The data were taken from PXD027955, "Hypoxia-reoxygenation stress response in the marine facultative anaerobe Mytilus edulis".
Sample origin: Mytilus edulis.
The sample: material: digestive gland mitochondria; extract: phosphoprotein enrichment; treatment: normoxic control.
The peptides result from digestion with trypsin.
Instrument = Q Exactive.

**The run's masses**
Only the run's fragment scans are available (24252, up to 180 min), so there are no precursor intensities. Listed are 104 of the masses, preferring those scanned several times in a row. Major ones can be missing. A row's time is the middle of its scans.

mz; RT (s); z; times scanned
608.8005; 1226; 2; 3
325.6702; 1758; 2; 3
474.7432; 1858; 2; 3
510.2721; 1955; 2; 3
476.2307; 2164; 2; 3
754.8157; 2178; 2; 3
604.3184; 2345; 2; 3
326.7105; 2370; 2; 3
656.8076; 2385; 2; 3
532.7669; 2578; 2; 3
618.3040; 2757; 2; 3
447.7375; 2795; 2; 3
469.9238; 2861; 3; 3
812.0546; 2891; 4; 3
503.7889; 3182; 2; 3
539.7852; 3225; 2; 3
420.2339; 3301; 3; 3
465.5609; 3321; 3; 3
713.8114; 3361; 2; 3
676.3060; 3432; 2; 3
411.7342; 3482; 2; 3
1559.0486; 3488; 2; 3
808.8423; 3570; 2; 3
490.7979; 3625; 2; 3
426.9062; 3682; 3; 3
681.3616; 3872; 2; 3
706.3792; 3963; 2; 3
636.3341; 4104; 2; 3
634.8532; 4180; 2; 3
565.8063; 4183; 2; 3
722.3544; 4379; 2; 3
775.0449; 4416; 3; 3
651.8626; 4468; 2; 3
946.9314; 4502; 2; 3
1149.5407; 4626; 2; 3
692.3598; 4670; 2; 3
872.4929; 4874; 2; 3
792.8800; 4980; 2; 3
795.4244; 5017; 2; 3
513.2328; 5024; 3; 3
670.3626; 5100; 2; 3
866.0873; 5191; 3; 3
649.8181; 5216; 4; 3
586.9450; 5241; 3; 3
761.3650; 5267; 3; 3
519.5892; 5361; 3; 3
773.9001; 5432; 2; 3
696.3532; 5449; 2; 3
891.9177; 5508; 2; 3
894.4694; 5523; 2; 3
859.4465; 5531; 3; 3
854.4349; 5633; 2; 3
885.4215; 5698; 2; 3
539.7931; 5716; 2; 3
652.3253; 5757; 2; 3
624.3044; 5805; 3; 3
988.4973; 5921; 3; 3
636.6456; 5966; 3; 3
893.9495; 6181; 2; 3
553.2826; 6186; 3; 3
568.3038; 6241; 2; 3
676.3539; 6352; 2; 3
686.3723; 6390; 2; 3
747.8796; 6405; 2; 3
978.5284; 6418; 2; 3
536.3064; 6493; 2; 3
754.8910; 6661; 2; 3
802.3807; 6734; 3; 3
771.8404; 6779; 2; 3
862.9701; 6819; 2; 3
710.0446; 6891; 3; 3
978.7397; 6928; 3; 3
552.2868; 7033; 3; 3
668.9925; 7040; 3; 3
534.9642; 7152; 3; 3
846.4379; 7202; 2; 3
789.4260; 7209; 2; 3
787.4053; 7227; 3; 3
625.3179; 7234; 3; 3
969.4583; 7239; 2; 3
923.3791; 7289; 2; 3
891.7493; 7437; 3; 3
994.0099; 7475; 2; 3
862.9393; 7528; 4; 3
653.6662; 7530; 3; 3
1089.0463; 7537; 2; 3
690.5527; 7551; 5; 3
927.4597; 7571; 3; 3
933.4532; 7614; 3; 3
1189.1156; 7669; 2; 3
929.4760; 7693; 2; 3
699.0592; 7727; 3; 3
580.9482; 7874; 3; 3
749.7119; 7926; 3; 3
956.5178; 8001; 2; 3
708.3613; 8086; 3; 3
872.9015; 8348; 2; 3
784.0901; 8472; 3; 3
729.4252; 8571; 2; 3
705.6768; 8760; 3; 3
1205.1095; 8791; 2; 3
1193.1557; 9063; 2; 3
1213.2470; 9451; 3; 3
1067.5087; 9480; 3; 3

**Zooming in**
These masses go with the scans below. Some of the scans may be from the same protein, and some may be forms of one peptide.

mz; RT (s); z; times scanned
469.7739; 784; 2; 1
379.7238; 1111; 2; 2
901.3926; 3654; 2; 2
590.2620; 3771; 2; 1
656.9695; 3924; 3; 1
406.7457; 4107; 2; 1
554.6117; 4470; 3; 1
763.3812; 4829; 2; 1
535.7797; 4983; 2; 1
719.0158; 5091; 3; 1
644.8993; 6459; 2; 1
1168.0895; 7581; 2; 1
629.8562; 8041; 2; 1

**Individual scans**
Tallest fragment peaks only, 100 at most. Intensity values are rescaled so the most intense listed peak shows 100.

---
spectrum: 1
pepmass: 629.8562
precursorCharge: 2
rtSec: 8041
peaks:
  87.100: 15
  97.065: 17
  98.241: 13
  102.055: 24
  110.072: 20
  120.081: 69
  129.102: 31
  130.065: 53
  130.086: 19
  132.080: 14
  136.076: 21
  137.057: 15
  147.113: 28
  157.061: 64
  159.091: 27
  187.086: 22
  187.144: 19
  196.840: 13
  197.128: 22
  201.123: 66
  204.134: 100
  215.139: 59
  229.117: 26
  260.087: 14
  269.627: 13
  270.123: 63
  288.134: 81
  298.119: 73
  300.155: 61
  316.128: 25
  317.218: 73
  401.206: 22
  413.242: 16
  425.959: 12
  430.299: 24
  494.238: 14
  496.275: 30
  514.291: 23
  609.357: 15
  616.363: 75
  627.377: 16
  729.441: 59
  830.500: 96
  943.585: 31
Sequence: EWLTLGEIIGK
Estimated confidence: very strong
Competing matches: n/a
Assignments: a1+ (102.055), y1-H2O+ (129.102), y1-NH3+ (130.086), y1+ (147.113), imm(W) (159.091), LT-CO internal (187.144), LT-H2O internal (197.128), y2+ (204.134), LT internal (215.139), a2+ (288.134), b2-H2O+ (298.119), LGE internal (300.155), b2+ (316.128), y3+ (317.218), y4+ (430.299), y6+ (616.363), y7+ (729.441), y8+ (830.500), y9+ (943.585)

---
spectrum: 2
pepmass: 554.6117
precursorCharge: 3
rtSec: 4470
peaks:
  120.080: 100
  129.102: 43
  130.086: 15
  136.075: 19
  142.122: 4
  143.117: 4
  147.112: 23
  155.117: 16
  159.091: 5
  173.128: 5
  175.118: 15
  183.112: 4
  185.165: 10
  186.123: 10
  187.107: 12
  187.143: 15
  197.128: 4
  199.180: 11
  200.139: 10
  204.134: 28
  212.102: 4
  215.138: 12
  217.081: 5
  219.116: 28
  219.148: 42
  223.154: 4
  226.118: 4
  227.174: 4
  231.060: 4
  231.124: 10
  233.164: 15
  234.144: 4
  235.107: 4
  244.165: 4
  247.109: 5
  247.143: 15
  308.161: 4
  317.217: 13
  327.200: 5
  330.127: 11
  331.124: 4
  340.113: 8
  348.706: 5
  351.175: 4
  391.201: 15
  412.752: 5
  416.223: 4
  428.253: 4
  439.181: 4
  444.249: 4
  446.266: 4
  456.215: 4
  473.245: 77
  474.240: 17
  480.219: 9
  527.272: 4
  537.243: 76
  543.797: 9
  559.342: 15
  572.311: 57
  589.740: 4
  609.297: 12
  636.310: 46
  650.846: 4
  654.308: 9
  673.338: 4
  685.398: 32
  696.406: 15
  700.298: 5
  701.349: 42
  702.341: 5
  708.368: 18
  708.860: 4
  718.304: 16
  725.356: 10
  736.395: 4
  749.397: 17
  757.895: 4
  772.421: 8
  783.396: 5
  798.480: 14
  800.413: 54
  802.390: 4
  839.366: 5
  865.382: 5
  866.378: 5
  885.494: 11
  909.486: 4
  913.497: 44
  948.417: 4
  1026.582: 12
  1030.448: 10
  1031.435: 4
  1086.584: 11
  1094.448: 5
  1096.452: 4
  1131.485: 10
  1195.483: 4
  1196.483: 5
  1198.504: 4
Sequence: M(+15.99)VDDVFDKHIEIGK
Estimated confidence: very strong
Competing matches: n/a
Assignments: imm(F) (120.080), y1-H2O+ (129.102), y1-NH3+ (130.086), y1+ (147.112), b2-CH4SO+ (183.112), y2-H2O+ (186.123), y2-NH3+ (187.107), y2+ (204.134), a2+ (219.116), b2+ (247.109), y3+ (317.217), VDD internal (330.127), y6++ (348.706), y7++ (412.752), y4-H2O+ (428.253), y4+ (446.266), y9++ (543.797), y5+ (559.342), y11++ (650.846), y6+ (696.406), y12++ (708.368), y13++ (757.895), b8-H2O+ (948.417), y9+ (1086.584)

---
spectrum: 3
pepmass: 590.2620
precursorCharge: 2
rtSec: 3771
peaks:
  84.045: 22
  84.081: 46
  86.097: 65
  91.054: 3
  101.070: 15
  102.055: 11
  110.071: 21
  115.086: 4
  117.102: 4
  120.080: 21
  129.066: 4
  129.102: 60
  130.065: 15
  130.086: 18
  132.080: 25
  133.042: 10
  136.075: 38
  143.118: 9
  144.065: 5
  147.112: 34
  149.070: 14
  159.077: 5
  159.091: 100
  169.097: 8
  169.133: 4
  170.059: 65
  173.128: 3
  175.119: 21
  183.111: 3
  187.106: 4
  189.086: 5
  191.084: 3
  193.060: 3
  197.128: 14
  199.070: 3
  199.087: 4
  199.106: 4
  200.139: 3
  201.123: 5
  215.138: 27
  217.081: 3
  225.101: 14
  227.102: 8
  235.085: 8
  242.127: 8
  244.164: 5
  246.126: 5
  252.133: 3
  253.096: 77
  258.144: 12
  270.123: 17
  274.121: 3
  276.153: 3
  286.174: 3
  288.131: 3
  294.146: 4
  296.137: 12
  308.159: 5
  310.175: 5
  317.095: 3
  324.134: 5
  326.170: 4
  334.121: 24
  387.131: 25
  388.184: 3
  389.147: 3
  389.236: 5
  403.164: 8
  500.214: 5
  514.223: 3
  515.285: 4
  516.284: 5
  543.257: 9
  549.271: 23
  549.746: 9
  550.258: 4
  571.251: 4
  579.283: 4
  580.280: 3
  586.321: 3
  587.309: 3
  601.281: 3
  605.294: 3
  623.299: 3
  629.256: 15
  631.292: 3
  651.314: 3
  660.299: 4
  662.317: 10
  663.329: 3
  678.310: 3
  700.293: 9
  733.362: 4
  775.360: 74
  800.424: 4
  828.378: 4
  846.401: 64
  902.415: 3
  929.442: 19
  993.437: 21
Sequence: WM(+15.99)APEC(+57.02)LEK
Estimated confidence: very strong
Competing matches: n/a
Assignments: imm(E-H2O) (84.045), imm(K-NH3) (84.081), imm(L/I) (86.097), imm(E) (102.055), y1-H2O+ (129.102), y1-NH3+ (130.086), imm(C(cam)) (133.042), y1+ (147.112), imm(W) (159.091), y2-H2O+ (258.144), b2-CH4SO+ (270.123), y2+ (276.153), b2+ (334.121), PEC(+57.02) internal (387.131), y6++ (388.184), y3+ (389.236), EC(+57.02)L internal (403.164), PEC(+57.02)L internal (500.214), y4+ (549.271), PEC(+57.02)LE internal (629.256), y5-H2O+ (660.299), y5+ (678.310), y6+ (775.360), y7-H2O+ (828.378), y7+ (846.401), y8-CH4SO+ (929.442), y8+ (993.437)

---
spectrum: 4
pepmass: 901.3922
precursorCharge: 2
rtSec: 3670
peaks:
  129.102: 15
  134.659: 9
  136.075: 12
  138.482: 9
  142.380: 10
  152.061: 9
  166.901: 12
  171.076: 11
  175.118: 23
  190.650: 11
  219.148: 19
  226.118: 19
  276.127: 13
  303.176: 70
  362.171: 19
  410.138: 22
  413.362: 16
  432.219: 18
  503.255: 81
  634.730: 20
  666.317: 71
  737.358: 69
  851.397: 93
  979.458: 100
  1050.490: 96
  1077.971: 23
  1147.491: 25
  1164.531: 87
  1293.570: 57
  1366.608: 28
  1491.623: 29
Sequence: VFDM(+15.99)ENAQNAYAEQR
Estimated confidence: very strong
Competing matches: n/a
Assignments: imm(Y) (136.075), y1+ (175.118), a2+ (219.148), y2+ (303.176), b3+ (362.171), FDM(+15.99) internal (410.138), y3+ (432.219), y4+ (503.255), y5+ (666.317), y6+ (737.358), y7+ (851.397), y8+ (979.458), y9+ (1050.490), y10+ (1164.531), y11+ (1293.570)

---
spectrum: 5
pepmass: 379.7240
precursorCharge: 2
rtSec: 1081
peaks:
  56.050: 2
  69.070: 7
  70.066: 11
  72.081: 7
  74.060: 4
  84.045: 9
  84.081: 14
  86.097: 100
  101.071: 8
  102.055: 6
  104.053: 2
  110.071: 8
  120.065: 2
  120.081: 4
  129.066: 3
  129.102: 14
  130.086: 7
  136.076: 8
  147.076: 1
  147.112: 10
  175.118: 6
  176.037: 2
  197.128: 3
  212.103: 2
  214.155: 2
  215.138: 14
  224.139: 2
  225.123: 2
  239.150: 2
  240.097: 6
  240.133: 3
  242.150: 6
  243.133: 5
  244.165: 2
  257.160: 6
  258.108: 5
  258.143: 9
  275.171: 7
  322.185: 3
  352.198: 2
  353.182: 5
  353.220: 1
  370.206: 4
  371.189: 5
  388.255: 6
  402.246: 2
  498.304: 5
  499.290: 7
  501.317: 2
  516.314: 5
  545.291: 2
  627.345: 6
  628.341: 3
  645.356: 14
Sequence: LEQLGAK
Estimated confidence: moderate
Competing matches: n/a
Assignments: imm(E-H2O) (84.045), imm(K-NH3) (84.081), imm(L/I) (86.097), imm(Q) (101.071), imm(E) (102.055), GA internal (129.066), y1-H2O+ (129.102), y1-NH3+ (130.086), y1+ (147.112), QL-CO internal (214.155), a2+ (215.138), b2-H2O+ (225.123), EQ-H2O internal (240.097), QL internal (242.150), b2+ (243.133), y3-H2O+ (257.160), EQ internal (258.108), y3-NH3+ (258.143), y3+ (275.171), b3-H2O+ (353.182), QLGA internal (370.206), b3+ (371.189), y4+ (388.255), y5-NH3+ (499.290), y5+ (516.314), y6-H2O+ (627.345), y6+ (645.356)

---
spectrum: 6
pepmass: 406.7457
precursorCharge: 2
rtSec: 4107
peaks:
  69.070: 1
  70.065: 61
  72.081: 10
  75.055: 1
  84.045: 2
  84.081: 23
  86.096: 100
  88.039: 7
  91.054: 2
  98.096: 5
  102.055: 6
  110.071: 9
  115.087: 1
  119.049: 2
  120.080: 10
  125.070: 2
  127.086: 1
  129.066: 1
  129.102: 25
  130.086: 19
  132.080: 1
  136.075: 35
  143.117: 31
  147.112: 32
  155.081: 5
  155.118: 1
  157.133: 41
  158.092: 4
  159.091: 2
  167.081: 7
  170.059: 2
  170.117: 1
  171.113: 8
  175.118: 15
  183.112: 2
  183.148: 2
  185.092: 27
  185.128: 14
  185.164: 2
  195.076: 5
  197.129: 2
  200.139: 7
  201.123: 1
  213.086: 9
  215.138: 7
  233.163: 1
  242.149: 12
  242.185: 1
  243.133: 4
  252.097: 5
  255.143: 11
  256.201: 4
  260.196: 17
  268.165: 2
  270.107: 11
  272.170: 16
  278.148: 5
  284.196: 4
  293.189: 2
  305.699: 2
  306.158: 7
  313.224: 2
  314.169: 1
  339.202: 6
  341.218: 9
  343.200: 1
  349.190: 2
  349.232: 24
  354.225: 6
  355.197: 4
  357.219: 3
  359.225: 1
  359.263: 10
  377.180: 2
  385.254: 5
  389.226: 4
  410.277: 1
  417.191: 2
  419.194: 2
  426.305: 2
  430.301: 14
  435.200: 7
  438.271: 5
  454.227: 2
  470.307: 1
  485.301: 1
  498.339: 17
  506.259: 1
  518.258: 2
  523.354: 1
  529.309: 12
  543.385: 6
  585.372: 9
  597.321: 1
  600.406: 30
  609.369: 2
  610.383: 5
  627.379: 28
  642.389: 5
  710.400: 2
Sequence: DPGLAVLK
Estimated confidence: very strong
Competing matches: n/a
Assignments: imm(P) (70.065), imm(V) (72.081), imm(K-NH3) (84.081), imm(L/I) (86.096), a1+ (88.039), PG-CO internal (127.086), y1-H2O+ (129.102), y1-NH3+ (130.086), GL-CO internal (143.117), y1+ (147.112), PG internal (155.081), LA-CO internal (157.133), GL internal (171.113), a2+ (185.092), LA internal (185.128), b2-H2O+ (195.076), b2+ (213.086), GLA internal (242.149), y2-H2O+ (242.185), b3-H2O+ (252.097), y2+ (260.196), PGL internal (268.165), b3+ (270.107), LAV internal (284.196), PGLA internal (339.202), GLAV internal (341.218), y7++ (349.232), y3+ (359.263), y4+ (430.301), PGLAV internal (438.271), b5+ (454.227), y5+ (543.385), y6+ (600.406)

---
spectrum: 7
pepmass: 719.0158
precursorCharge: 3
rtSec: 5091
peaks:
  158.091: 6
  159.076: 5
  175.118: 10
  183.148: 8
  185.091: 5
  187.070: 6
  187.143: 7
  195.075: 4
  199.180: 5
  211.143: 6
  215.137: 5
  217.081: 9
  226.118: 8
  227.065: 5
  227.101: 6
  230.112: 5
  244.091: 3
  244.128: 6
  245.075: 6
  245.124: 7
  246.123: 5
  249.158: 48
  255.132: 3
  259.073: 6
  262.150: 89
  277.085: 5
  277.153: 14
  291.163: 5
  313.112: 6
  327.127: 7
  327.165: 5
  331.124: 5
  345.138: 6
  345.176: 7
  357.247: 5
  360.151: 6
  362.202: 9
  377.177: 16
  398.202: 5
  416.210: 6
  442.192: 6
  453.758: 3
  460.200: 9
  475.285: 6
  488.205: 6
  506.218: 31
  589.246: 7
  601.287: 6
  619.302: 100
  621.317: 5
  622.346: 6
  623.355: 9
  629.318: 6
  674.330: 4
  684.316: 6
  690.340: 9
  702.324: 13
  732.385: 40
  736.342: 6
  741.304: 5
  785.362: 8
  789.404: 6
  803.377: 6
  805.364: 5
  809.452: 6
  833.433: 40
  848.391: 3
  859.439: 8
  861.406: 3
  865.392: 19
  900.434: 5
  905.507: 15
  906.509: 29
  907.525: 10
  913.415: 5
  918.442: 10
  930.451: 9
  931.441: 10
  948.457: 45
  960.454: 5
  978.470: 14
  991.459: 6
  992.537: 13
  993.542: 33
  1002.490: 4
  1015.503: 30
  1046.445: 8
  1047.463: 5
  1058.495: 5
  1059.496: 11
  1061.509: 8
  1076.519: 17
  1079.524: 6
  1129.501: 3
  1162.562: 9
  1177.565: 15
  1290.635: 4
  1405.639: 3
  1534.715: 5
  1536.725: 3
Sequence: LYTDKDELTQDTIIEDSR
Estimated confidence: very strong
Competing matches: n/a
Assignments: y1-NH3+ (158.091), y1+ (175.118), LT-CO internal (187.143), LT internal (215.137), TD internal (217.081), DE-H2O internal (227.065), TQ internal (230.112), QD internal (244.091), DK internal (244.128), DE internal (245.075), y2-NH3+ (245.124), a2+ (249.158), y2+ (262.150), b2+ (277.153), TQD-H2O internal (327.127), TDK-H2O internal (327.165), TQD internal (345.138), TDK internal (345.176), y3-NH3+ (360.151), y3+ (377.177), TDKD internal (460.200), y4-H2O+ (488.205), y4+ (506.218), y5-H2O+ (601.287), y5+ (619.302), b5+ (621.317), y6+ (732.385), b6+ (736.342), y7+ (833.433), b7+ (865.392), y8-H2O+ (930.451), y8-NH3+ (931.441), y8+ (948.457), b8-H2O+ (960.454), b8+ (978.470), y9-NH3+ (1059.496), b9-H2O+ (1061.509), y9+ (1076.519), b9+ (1079.524), y10+ (1177.565), y11+ (1290.635), b12-H2O+ (1405.639), y13+ (1534.715), b13+ (1536.725)

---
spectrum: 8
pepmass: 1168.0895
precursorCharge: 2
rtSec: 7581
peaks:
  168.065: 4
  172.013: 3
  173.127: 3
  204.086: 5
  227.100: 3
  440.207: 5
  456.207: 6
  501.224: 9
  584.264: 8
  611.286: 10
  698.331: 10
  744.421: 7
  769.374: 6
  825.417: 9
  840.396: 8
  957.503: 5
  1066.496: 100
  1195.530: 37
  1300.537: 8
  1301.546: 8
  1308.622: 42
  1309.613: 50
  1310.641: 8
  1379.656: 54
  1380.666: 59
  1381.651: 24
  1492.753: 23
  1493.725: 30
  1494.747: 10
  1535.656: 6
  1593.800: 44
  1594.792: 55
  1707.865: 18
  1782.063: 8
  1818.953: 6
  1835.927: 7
Sequence: AGISGDQLTLALEPEAASLYC(+57.02)R
Estimated confidence: very strong
Competing matches: n/a
Assignments: EP internal (227.100), PEAAS internal (456.207), b6+ (501.224), y4+ (611.286), y5+ (698.331), y6+ (769.374), b9-H2O+ (825.417), y7+ (840.396), y9+ (1066.496), y10+ (1195.530), y11+ (1308.622), y12+ (1379.656), y12+ iso1 (1380.666), y13+ (1492.753), y14+ (1593.800), y14+ iso1 (1594.792), b18-NH3+ (1707.865)

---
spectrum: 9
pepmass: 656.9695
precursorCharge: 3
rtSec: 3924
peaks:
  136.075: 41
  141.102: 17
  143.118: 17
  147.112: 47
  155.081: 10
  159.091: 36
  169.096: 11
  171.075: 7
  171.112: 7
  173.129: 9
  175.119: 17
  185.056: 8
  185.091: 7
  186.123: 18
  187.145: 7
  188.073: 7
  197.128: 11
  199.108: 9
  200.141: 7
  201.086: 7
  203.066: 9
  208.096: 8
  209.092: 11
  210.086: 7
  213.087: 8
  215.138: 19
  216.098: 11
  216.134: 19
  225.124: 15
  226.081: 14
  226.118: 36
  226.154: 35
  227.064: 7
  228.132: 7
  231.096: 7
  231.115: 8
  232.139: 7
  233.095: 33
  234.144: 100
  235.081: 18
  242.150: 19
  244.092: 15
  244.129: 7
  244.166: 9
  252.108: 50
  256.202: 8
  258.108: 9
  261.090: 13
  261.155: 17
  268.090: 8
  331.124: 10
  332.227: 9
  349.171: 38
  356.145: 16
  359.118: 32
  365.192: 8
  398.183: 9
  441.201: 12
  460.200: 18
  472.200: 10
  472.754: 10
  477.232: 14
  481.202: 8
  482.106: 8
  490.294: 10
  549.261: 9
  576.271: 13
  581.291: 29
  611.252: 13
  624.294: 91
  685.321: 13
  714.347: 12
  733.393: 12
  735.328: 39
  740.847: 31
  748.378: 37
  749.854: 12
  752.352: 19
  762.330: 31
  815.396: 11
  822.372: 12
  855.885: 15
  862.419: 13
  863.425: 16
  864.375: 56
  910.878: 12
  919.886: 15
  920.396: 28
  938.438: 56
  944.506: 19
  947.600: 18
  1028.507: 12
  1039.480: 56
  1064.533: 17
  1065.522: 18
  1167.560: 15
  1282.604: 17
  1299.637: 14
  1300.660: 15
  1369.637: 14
Sequence: LQDDQSDKTWQFQDSK
Estimated confidence: very strong
Competing matches: n/a
Assignments: y1+ (147.112), imm(W) (159.091), y2-H2O+ (216.134), b2-NH3+ (225.124), y2+ (234.144), b2+ (242.150), DQS internal (331.124), y3+ (349.171), QDD internal (359.118), y4-NH3+ (460.200), b4+ (472.200), y4+ (477.232), y5+ (624.294), y11++ (685.321), y6-NH3+ (735.328), y12-NH3++ (740.847), y6+ (752.352), y14++ (864.375), y15-NH3++ (919.886), y15-NH3++ iso1 (920.396), y7+ (938.438), y8+ (1039.480), y9+ (1167.560), y10+ (1282.604), y11+ (1369.637)

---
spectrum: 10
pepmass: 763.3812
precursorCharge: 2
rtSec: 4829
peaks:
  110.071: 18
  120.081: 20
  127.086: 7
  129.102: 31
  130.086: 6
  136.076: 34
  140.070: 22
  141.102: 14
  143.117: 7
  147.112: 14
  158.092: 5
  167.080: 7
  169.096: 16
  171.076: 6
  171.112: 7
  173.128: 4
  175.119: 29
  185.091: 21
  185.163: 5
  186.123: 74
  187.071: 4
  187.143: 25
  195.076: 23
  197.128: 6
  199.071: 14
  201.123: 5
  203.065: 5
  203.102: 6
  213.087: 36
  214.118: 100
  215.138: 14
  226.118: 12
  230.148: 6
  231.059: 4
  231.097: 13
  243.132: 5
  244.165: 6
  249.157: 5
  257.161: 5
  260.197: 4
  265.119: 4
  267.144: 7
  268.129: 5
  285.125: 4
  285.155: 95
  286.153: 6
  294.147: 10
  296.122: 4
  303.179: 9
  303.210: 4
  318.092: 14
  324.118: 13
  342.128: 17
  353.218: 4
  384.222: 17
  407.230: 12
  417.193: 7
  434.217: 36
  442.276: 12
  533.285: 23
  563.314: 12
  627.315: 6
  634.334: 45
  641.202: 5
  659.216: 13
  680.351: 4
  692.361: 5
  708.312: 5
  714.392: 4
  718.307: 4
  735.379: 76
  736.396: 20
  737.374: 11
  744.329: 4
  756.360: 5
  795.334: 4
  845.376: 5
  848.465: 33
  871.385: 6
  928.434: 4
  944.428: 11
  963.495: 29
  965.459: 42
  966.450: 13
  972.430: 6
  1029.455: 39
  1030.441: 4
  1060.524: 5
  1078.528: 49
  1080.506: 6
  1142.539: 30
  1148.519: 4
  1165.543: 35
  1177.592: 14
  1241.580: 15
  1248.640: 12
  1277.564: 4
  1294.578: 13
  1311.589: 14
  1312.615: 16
Sequence: NVAVLGTDEGYLM(+15.99)K
Estimated confidence: very strong
Competing matches: n/a
Assignments: y1-H2O+ (129.102), y1-NH3+ (130.086), imm(Y) (136.076), y1+ (147.112), a2+ (186.123), b2+ (214.118), y2-CH4SO+ (230.148), a3+ (257.161), b3-H2O+ (267.144), b3-NH3+ (268.129), b3+ (285.155), y2+ (294.147), b4+ (384.222), y3+ (407.230), y5-CH4SO+ (563.314), y5+ (627.315), y6-CH4SO+ (692.361), y6+ (756.360), y7+ (871.385), y9-CH4SO+ (965.459), y8+ (972.430), y9+ (1029.455), y10+ (1142.539), y12-CH4SO+ (1248.640)
Likely interfering peptide: ETESDDLTTVMQR [z=2] - y1+ (175.119), b2+ (231.097), y2+ (303.179), y3+ (434.217), y4+ (533.285), y5+ (634.334), y6+ (735.379), y7+ (848.465), y8+ (963.495), y10+ (1165.543)

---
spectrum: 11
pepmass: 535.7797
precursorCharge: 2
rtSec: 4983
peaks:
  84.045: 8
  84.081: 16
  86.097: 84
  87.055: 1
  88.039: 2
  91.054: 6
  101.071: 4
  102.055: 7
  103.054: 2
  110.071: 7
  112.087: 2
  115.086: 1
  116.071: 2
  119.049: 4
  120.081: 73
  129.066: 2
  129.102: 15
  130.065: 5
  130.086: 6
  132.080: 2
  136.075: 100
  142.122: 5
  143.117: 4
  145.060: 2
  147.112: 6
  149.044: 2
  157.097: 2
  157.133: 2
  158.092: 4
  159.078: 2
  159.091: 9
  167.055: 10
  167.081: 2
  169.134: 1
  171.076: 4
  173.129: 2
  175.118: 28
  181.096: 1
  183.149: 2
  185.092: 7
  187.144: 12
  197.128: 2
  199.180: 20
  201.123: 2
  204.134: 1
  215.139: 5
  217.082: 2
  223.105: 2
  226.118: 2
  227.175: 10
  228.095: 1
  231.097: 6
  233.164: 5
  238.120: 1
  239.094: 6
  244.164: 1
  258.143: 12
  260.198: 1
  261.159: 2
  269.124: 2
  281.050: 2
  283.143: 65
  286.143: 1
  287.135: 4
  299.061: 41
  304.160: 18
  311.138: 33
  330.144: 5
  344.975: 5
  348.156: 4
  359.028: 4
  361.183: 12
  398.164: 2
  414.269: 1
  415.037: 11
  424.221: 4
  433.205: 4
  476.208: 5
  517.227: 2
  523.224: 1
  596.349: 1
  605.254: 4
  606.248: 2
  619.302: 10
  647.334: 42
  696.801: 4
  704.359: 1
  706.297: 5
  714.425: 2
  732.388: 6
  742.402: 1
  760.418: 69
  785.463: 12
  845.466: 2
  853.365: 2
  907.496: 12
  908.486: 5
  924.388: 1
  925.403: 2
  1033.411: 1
Sequence: YFLITEER
Estimated confidence: very strong
Competing matches: n/a
Assignments: imm(E-H2O) (84.045), imm(L/I) (86.097), imm(E) (102.055), imm(R-NH3) (112.087), imm(F) (120.081), imm(Y) (136.075), y1-NH3+ (158.092), y1+ (175.118), IT-CO internal (187.144), IT-H2O internal (197.128), LI-CO internal (199.180), IT internal (215.139), LI internal (227.175), TE internal (231.097), FL-CO internal (233.164), FL internal (261.159), a2+ (283.143), y2-NH3+ (287.135), y2+ (304.160), b2+ (311.138), b3+ (424.221), y3+ (433.205), y4-NH3+ (517.227), y5+ (647.334), y6-H2O+ (742.402), y6+ (760.418)

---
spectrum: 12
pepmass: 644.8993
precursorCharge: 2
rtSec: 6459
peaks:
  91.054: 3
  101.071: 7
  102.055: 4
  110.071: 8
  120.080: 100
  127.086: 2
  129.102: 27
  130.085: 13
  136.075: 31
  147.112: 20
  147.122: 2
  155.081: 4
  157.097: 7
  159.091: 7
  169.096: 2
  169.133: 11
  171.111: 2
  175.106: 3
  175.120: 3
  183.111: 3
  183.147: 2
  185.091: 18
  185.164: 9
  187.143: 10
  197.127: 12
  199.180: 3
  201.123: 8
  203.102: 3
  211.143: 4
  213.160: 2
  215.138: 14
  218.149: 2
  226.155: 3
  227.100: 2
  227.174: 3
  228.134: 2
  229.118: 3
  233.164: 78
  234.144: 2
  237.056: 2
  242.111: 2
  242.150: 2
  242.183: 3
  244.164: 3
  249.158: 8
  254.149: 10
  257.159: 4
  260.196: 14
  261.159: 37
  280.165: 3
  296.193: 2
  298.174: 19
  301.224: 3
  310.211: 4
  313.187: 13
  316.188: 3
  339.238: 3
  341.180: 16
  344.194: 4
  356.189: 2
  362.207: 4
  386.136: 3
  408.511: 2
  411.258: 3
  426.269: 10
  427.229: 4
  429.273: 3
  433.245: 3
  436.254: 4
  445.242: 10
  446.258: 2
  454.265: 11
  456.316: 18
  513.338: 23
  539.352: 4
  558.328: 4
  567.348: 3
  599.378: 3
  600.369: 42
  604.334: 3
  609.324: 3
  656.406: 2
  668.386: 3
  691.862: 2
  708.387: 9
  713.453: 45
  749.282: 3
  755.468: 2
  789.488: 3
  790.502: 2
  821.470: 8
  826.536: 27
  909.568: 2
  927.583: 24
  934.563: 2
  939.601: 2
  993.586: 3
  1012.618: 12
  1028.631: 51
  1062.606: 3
Sequence: FLTTLLSGPVIK
Estimated confidence: very strong
Competing matches: n/a
Assignments: imm(F) (120.080), GP-CO internal (127.086), y1-H2O+ (129.102), y1-NH3+ (130.085), y1+ (147.112), GP internal (155.081), PV-CO internal (169.133), TT-CO internal (175.106), LS-H2O internal (183.111), TT-H2O internal (185.091), VI-CO internal (185.164), LT-CO internal (187.143), PV internal (197.127), LL-CO internal (199.180), LS internal (201.123), TT internal (203.102), VI internal (213.160), LT internal (215.138), LL internal (227.174), a2+ (233.164), SGP internal (242.111), GPV internal (254.149), y2+ (260.196), b2+ (261.159), LTT-H2O internal (298.174), PVI internal (310.211), LTT internal (316.188), SGPV internal (341.180), b3-H2O+ (344.194), b3+ (362.207), b4-H2O+ (445.242), y4+ (456.316), y5+ (513.338), b5-H2O+ (558.328), y6+ (600.369), y7+ (713.453), y8+ (826.536), y9-H2O+ (909.568), y9+ (927.583), y10+ (1028.631)
Likely interfering peptide: GAVGALLVYDIAK [z=2] - y2+ (218.149), b3+ (228.134), b5+ (356.189), y4+ (446.258), y5+ (609.324), y6+ (708.387), y7+ (821.470), y8+ (934.563)

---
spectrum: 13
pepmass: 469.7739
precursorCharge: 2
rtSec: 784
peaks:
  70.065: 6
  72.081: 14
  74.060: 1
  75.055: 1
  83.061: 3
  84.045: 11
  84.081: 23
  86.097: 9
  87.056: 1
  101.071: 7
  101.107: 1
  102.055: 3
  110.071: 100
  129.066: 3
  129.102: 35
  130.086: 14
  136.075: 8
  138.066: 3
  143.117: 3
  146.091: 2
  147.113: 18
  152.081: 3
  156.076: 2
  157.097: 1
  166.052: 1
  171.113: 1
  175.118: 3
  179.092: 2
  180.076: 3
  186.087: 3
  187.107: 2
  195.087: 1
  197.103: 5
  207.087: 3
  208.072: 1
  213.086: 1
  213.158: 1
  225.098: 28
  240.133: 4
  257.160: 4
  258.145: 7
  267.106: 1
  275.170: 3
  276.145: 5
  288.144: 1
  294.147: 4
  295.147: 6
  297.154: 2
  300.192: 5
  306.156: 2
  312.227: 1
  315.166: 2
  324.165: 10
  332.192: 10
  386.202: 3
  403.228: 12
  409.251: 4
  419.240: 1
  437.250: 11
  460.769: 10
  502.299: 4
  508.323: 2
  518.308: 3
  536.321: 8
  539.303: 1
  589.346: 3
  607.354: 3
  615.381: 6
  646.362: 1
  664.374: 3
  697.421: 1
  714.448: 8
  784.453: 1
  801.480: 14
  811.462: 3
Sequence: HSVLVAGQK
Estimated confidence: very strong
Competing matches: n/a
Assignments: imm(V) (72.081), imm(Q-NH3) (84.045), imm(K-NH3) (84.081), imm(L/I) (86.097), imm(Q) (101.071), imm(K) (101.107), imm(H) (110.071), AG internal (129.066), y1-H2O+ (129.102), y1-NH3+ (130.086), VA-CO internal (143.117), y1+ (147.113), VA internal (171.113), GQ internal (186.087), SV internal (187.107), a2+ (197.103), b2-H2O+ (207.087), VL internal (213.158), b2+ (225.098), y2-H2O+ (257.160), y2-NH3+ (258.145), y2+ (275.170), SVL internal (300.192), b3-H2O+ (306.156), VLV internal (312.227), y3-NH3+ (315.166), b3+ (324.165), y3+ (332.192), y4-NH3+ (386.202), y4+ (403.228), b4-H2O+ (419.240), b4+ (437.250), precursor-H2O++ (460.769), y5+ (502.299), a5+ (508.323), b5-H2O+ (518.308), b5+ (536.321), b6-H2O+ (589.346), b6+ (607.354), y6+ (615.381), b7-H2O+ (646.362), b7+ (664.374), y7-NH3+ (697.421), y7+ (714.448), y8-NH3+ (784.453), y8+ (801.480)

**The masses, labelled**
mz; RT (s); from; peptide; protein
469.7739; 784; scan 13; HSVLVAGQK; Hepatocyte growth factor receptor (A0A8S3QNN8)
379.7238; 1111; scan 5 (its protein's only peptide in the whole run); LEQLGAK (uncertain); Methionine synthase reductase (A0A8S3QWD8), if the peptide is right (rests on one peptide)
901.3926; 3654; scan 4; VFDM(+15.99)ENAQNAYAEQR; Hepatocyte growth factor receptor (A0A8S3QNN8)
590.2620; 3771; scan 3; WM(+15.99)APEC(+57.02)LEK; Hepatocyte growth factor receptor (A0A8S3QNN8)
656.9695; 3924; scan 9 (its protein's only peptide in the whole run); LQDDQSDKTWQFQDSK; Uncharacterized protein (A0A8S3V3Y5) (rests on one peptide)
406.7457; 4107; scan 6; DPGLAVLK; Heat shock 70 kDa protein 12A (A0A8S3QB39)
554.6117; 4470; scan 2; M(+15.99)VDDVFDKHIEIGK; Heat shock 70 kDa protein 12A (A0A8S3QB39)
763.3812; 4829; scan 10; NVAVLGTDEGYLM(+15.99)K; Hepatocyte growth factor receptor (A0A8S3QNN8)
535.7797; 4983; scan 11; YFLITEER; Hepatocyte growth factor receptor (A0A8S3QNN8)
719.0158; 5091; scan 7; LYTDKDELTQDTIIEDSR; Heat shock 70 kDa protein 12A (A0A8S3QB39) (or a close relative)
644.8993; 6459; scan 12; FLTTLLSGPVIK; Heat shock 70 kDa protein 12A (A0A8S3QB39)
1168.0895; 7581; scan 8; AGISGDQLTLALEPEAASLYC(+57.02)R; a variant or close relative of Heat shock 70 kDa protein 12A (A0A8S3QB39)
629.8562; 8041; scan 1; EWLTLGEIIGK; Hepatocyte growth factor receptor (A0A8S3QNN8)

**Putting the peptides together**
- Scans 1, 3, 4, 10, 11 and 13: 6 peptides of Hepatocyte growth factor receptor (MEDL_10144, A0A8S3QNN8). These scans cover residues 441-454, 714-722, 911-918, 1060-1074, 1109-1119 and 1283-1291 of its 1426 residues.
- Scans 2, 6, 7, 8 and 12: 5 peptides of Heat shock 70 kDa protein 12A (MEDL_8424, A0A8S3QB39) or of its close relatives.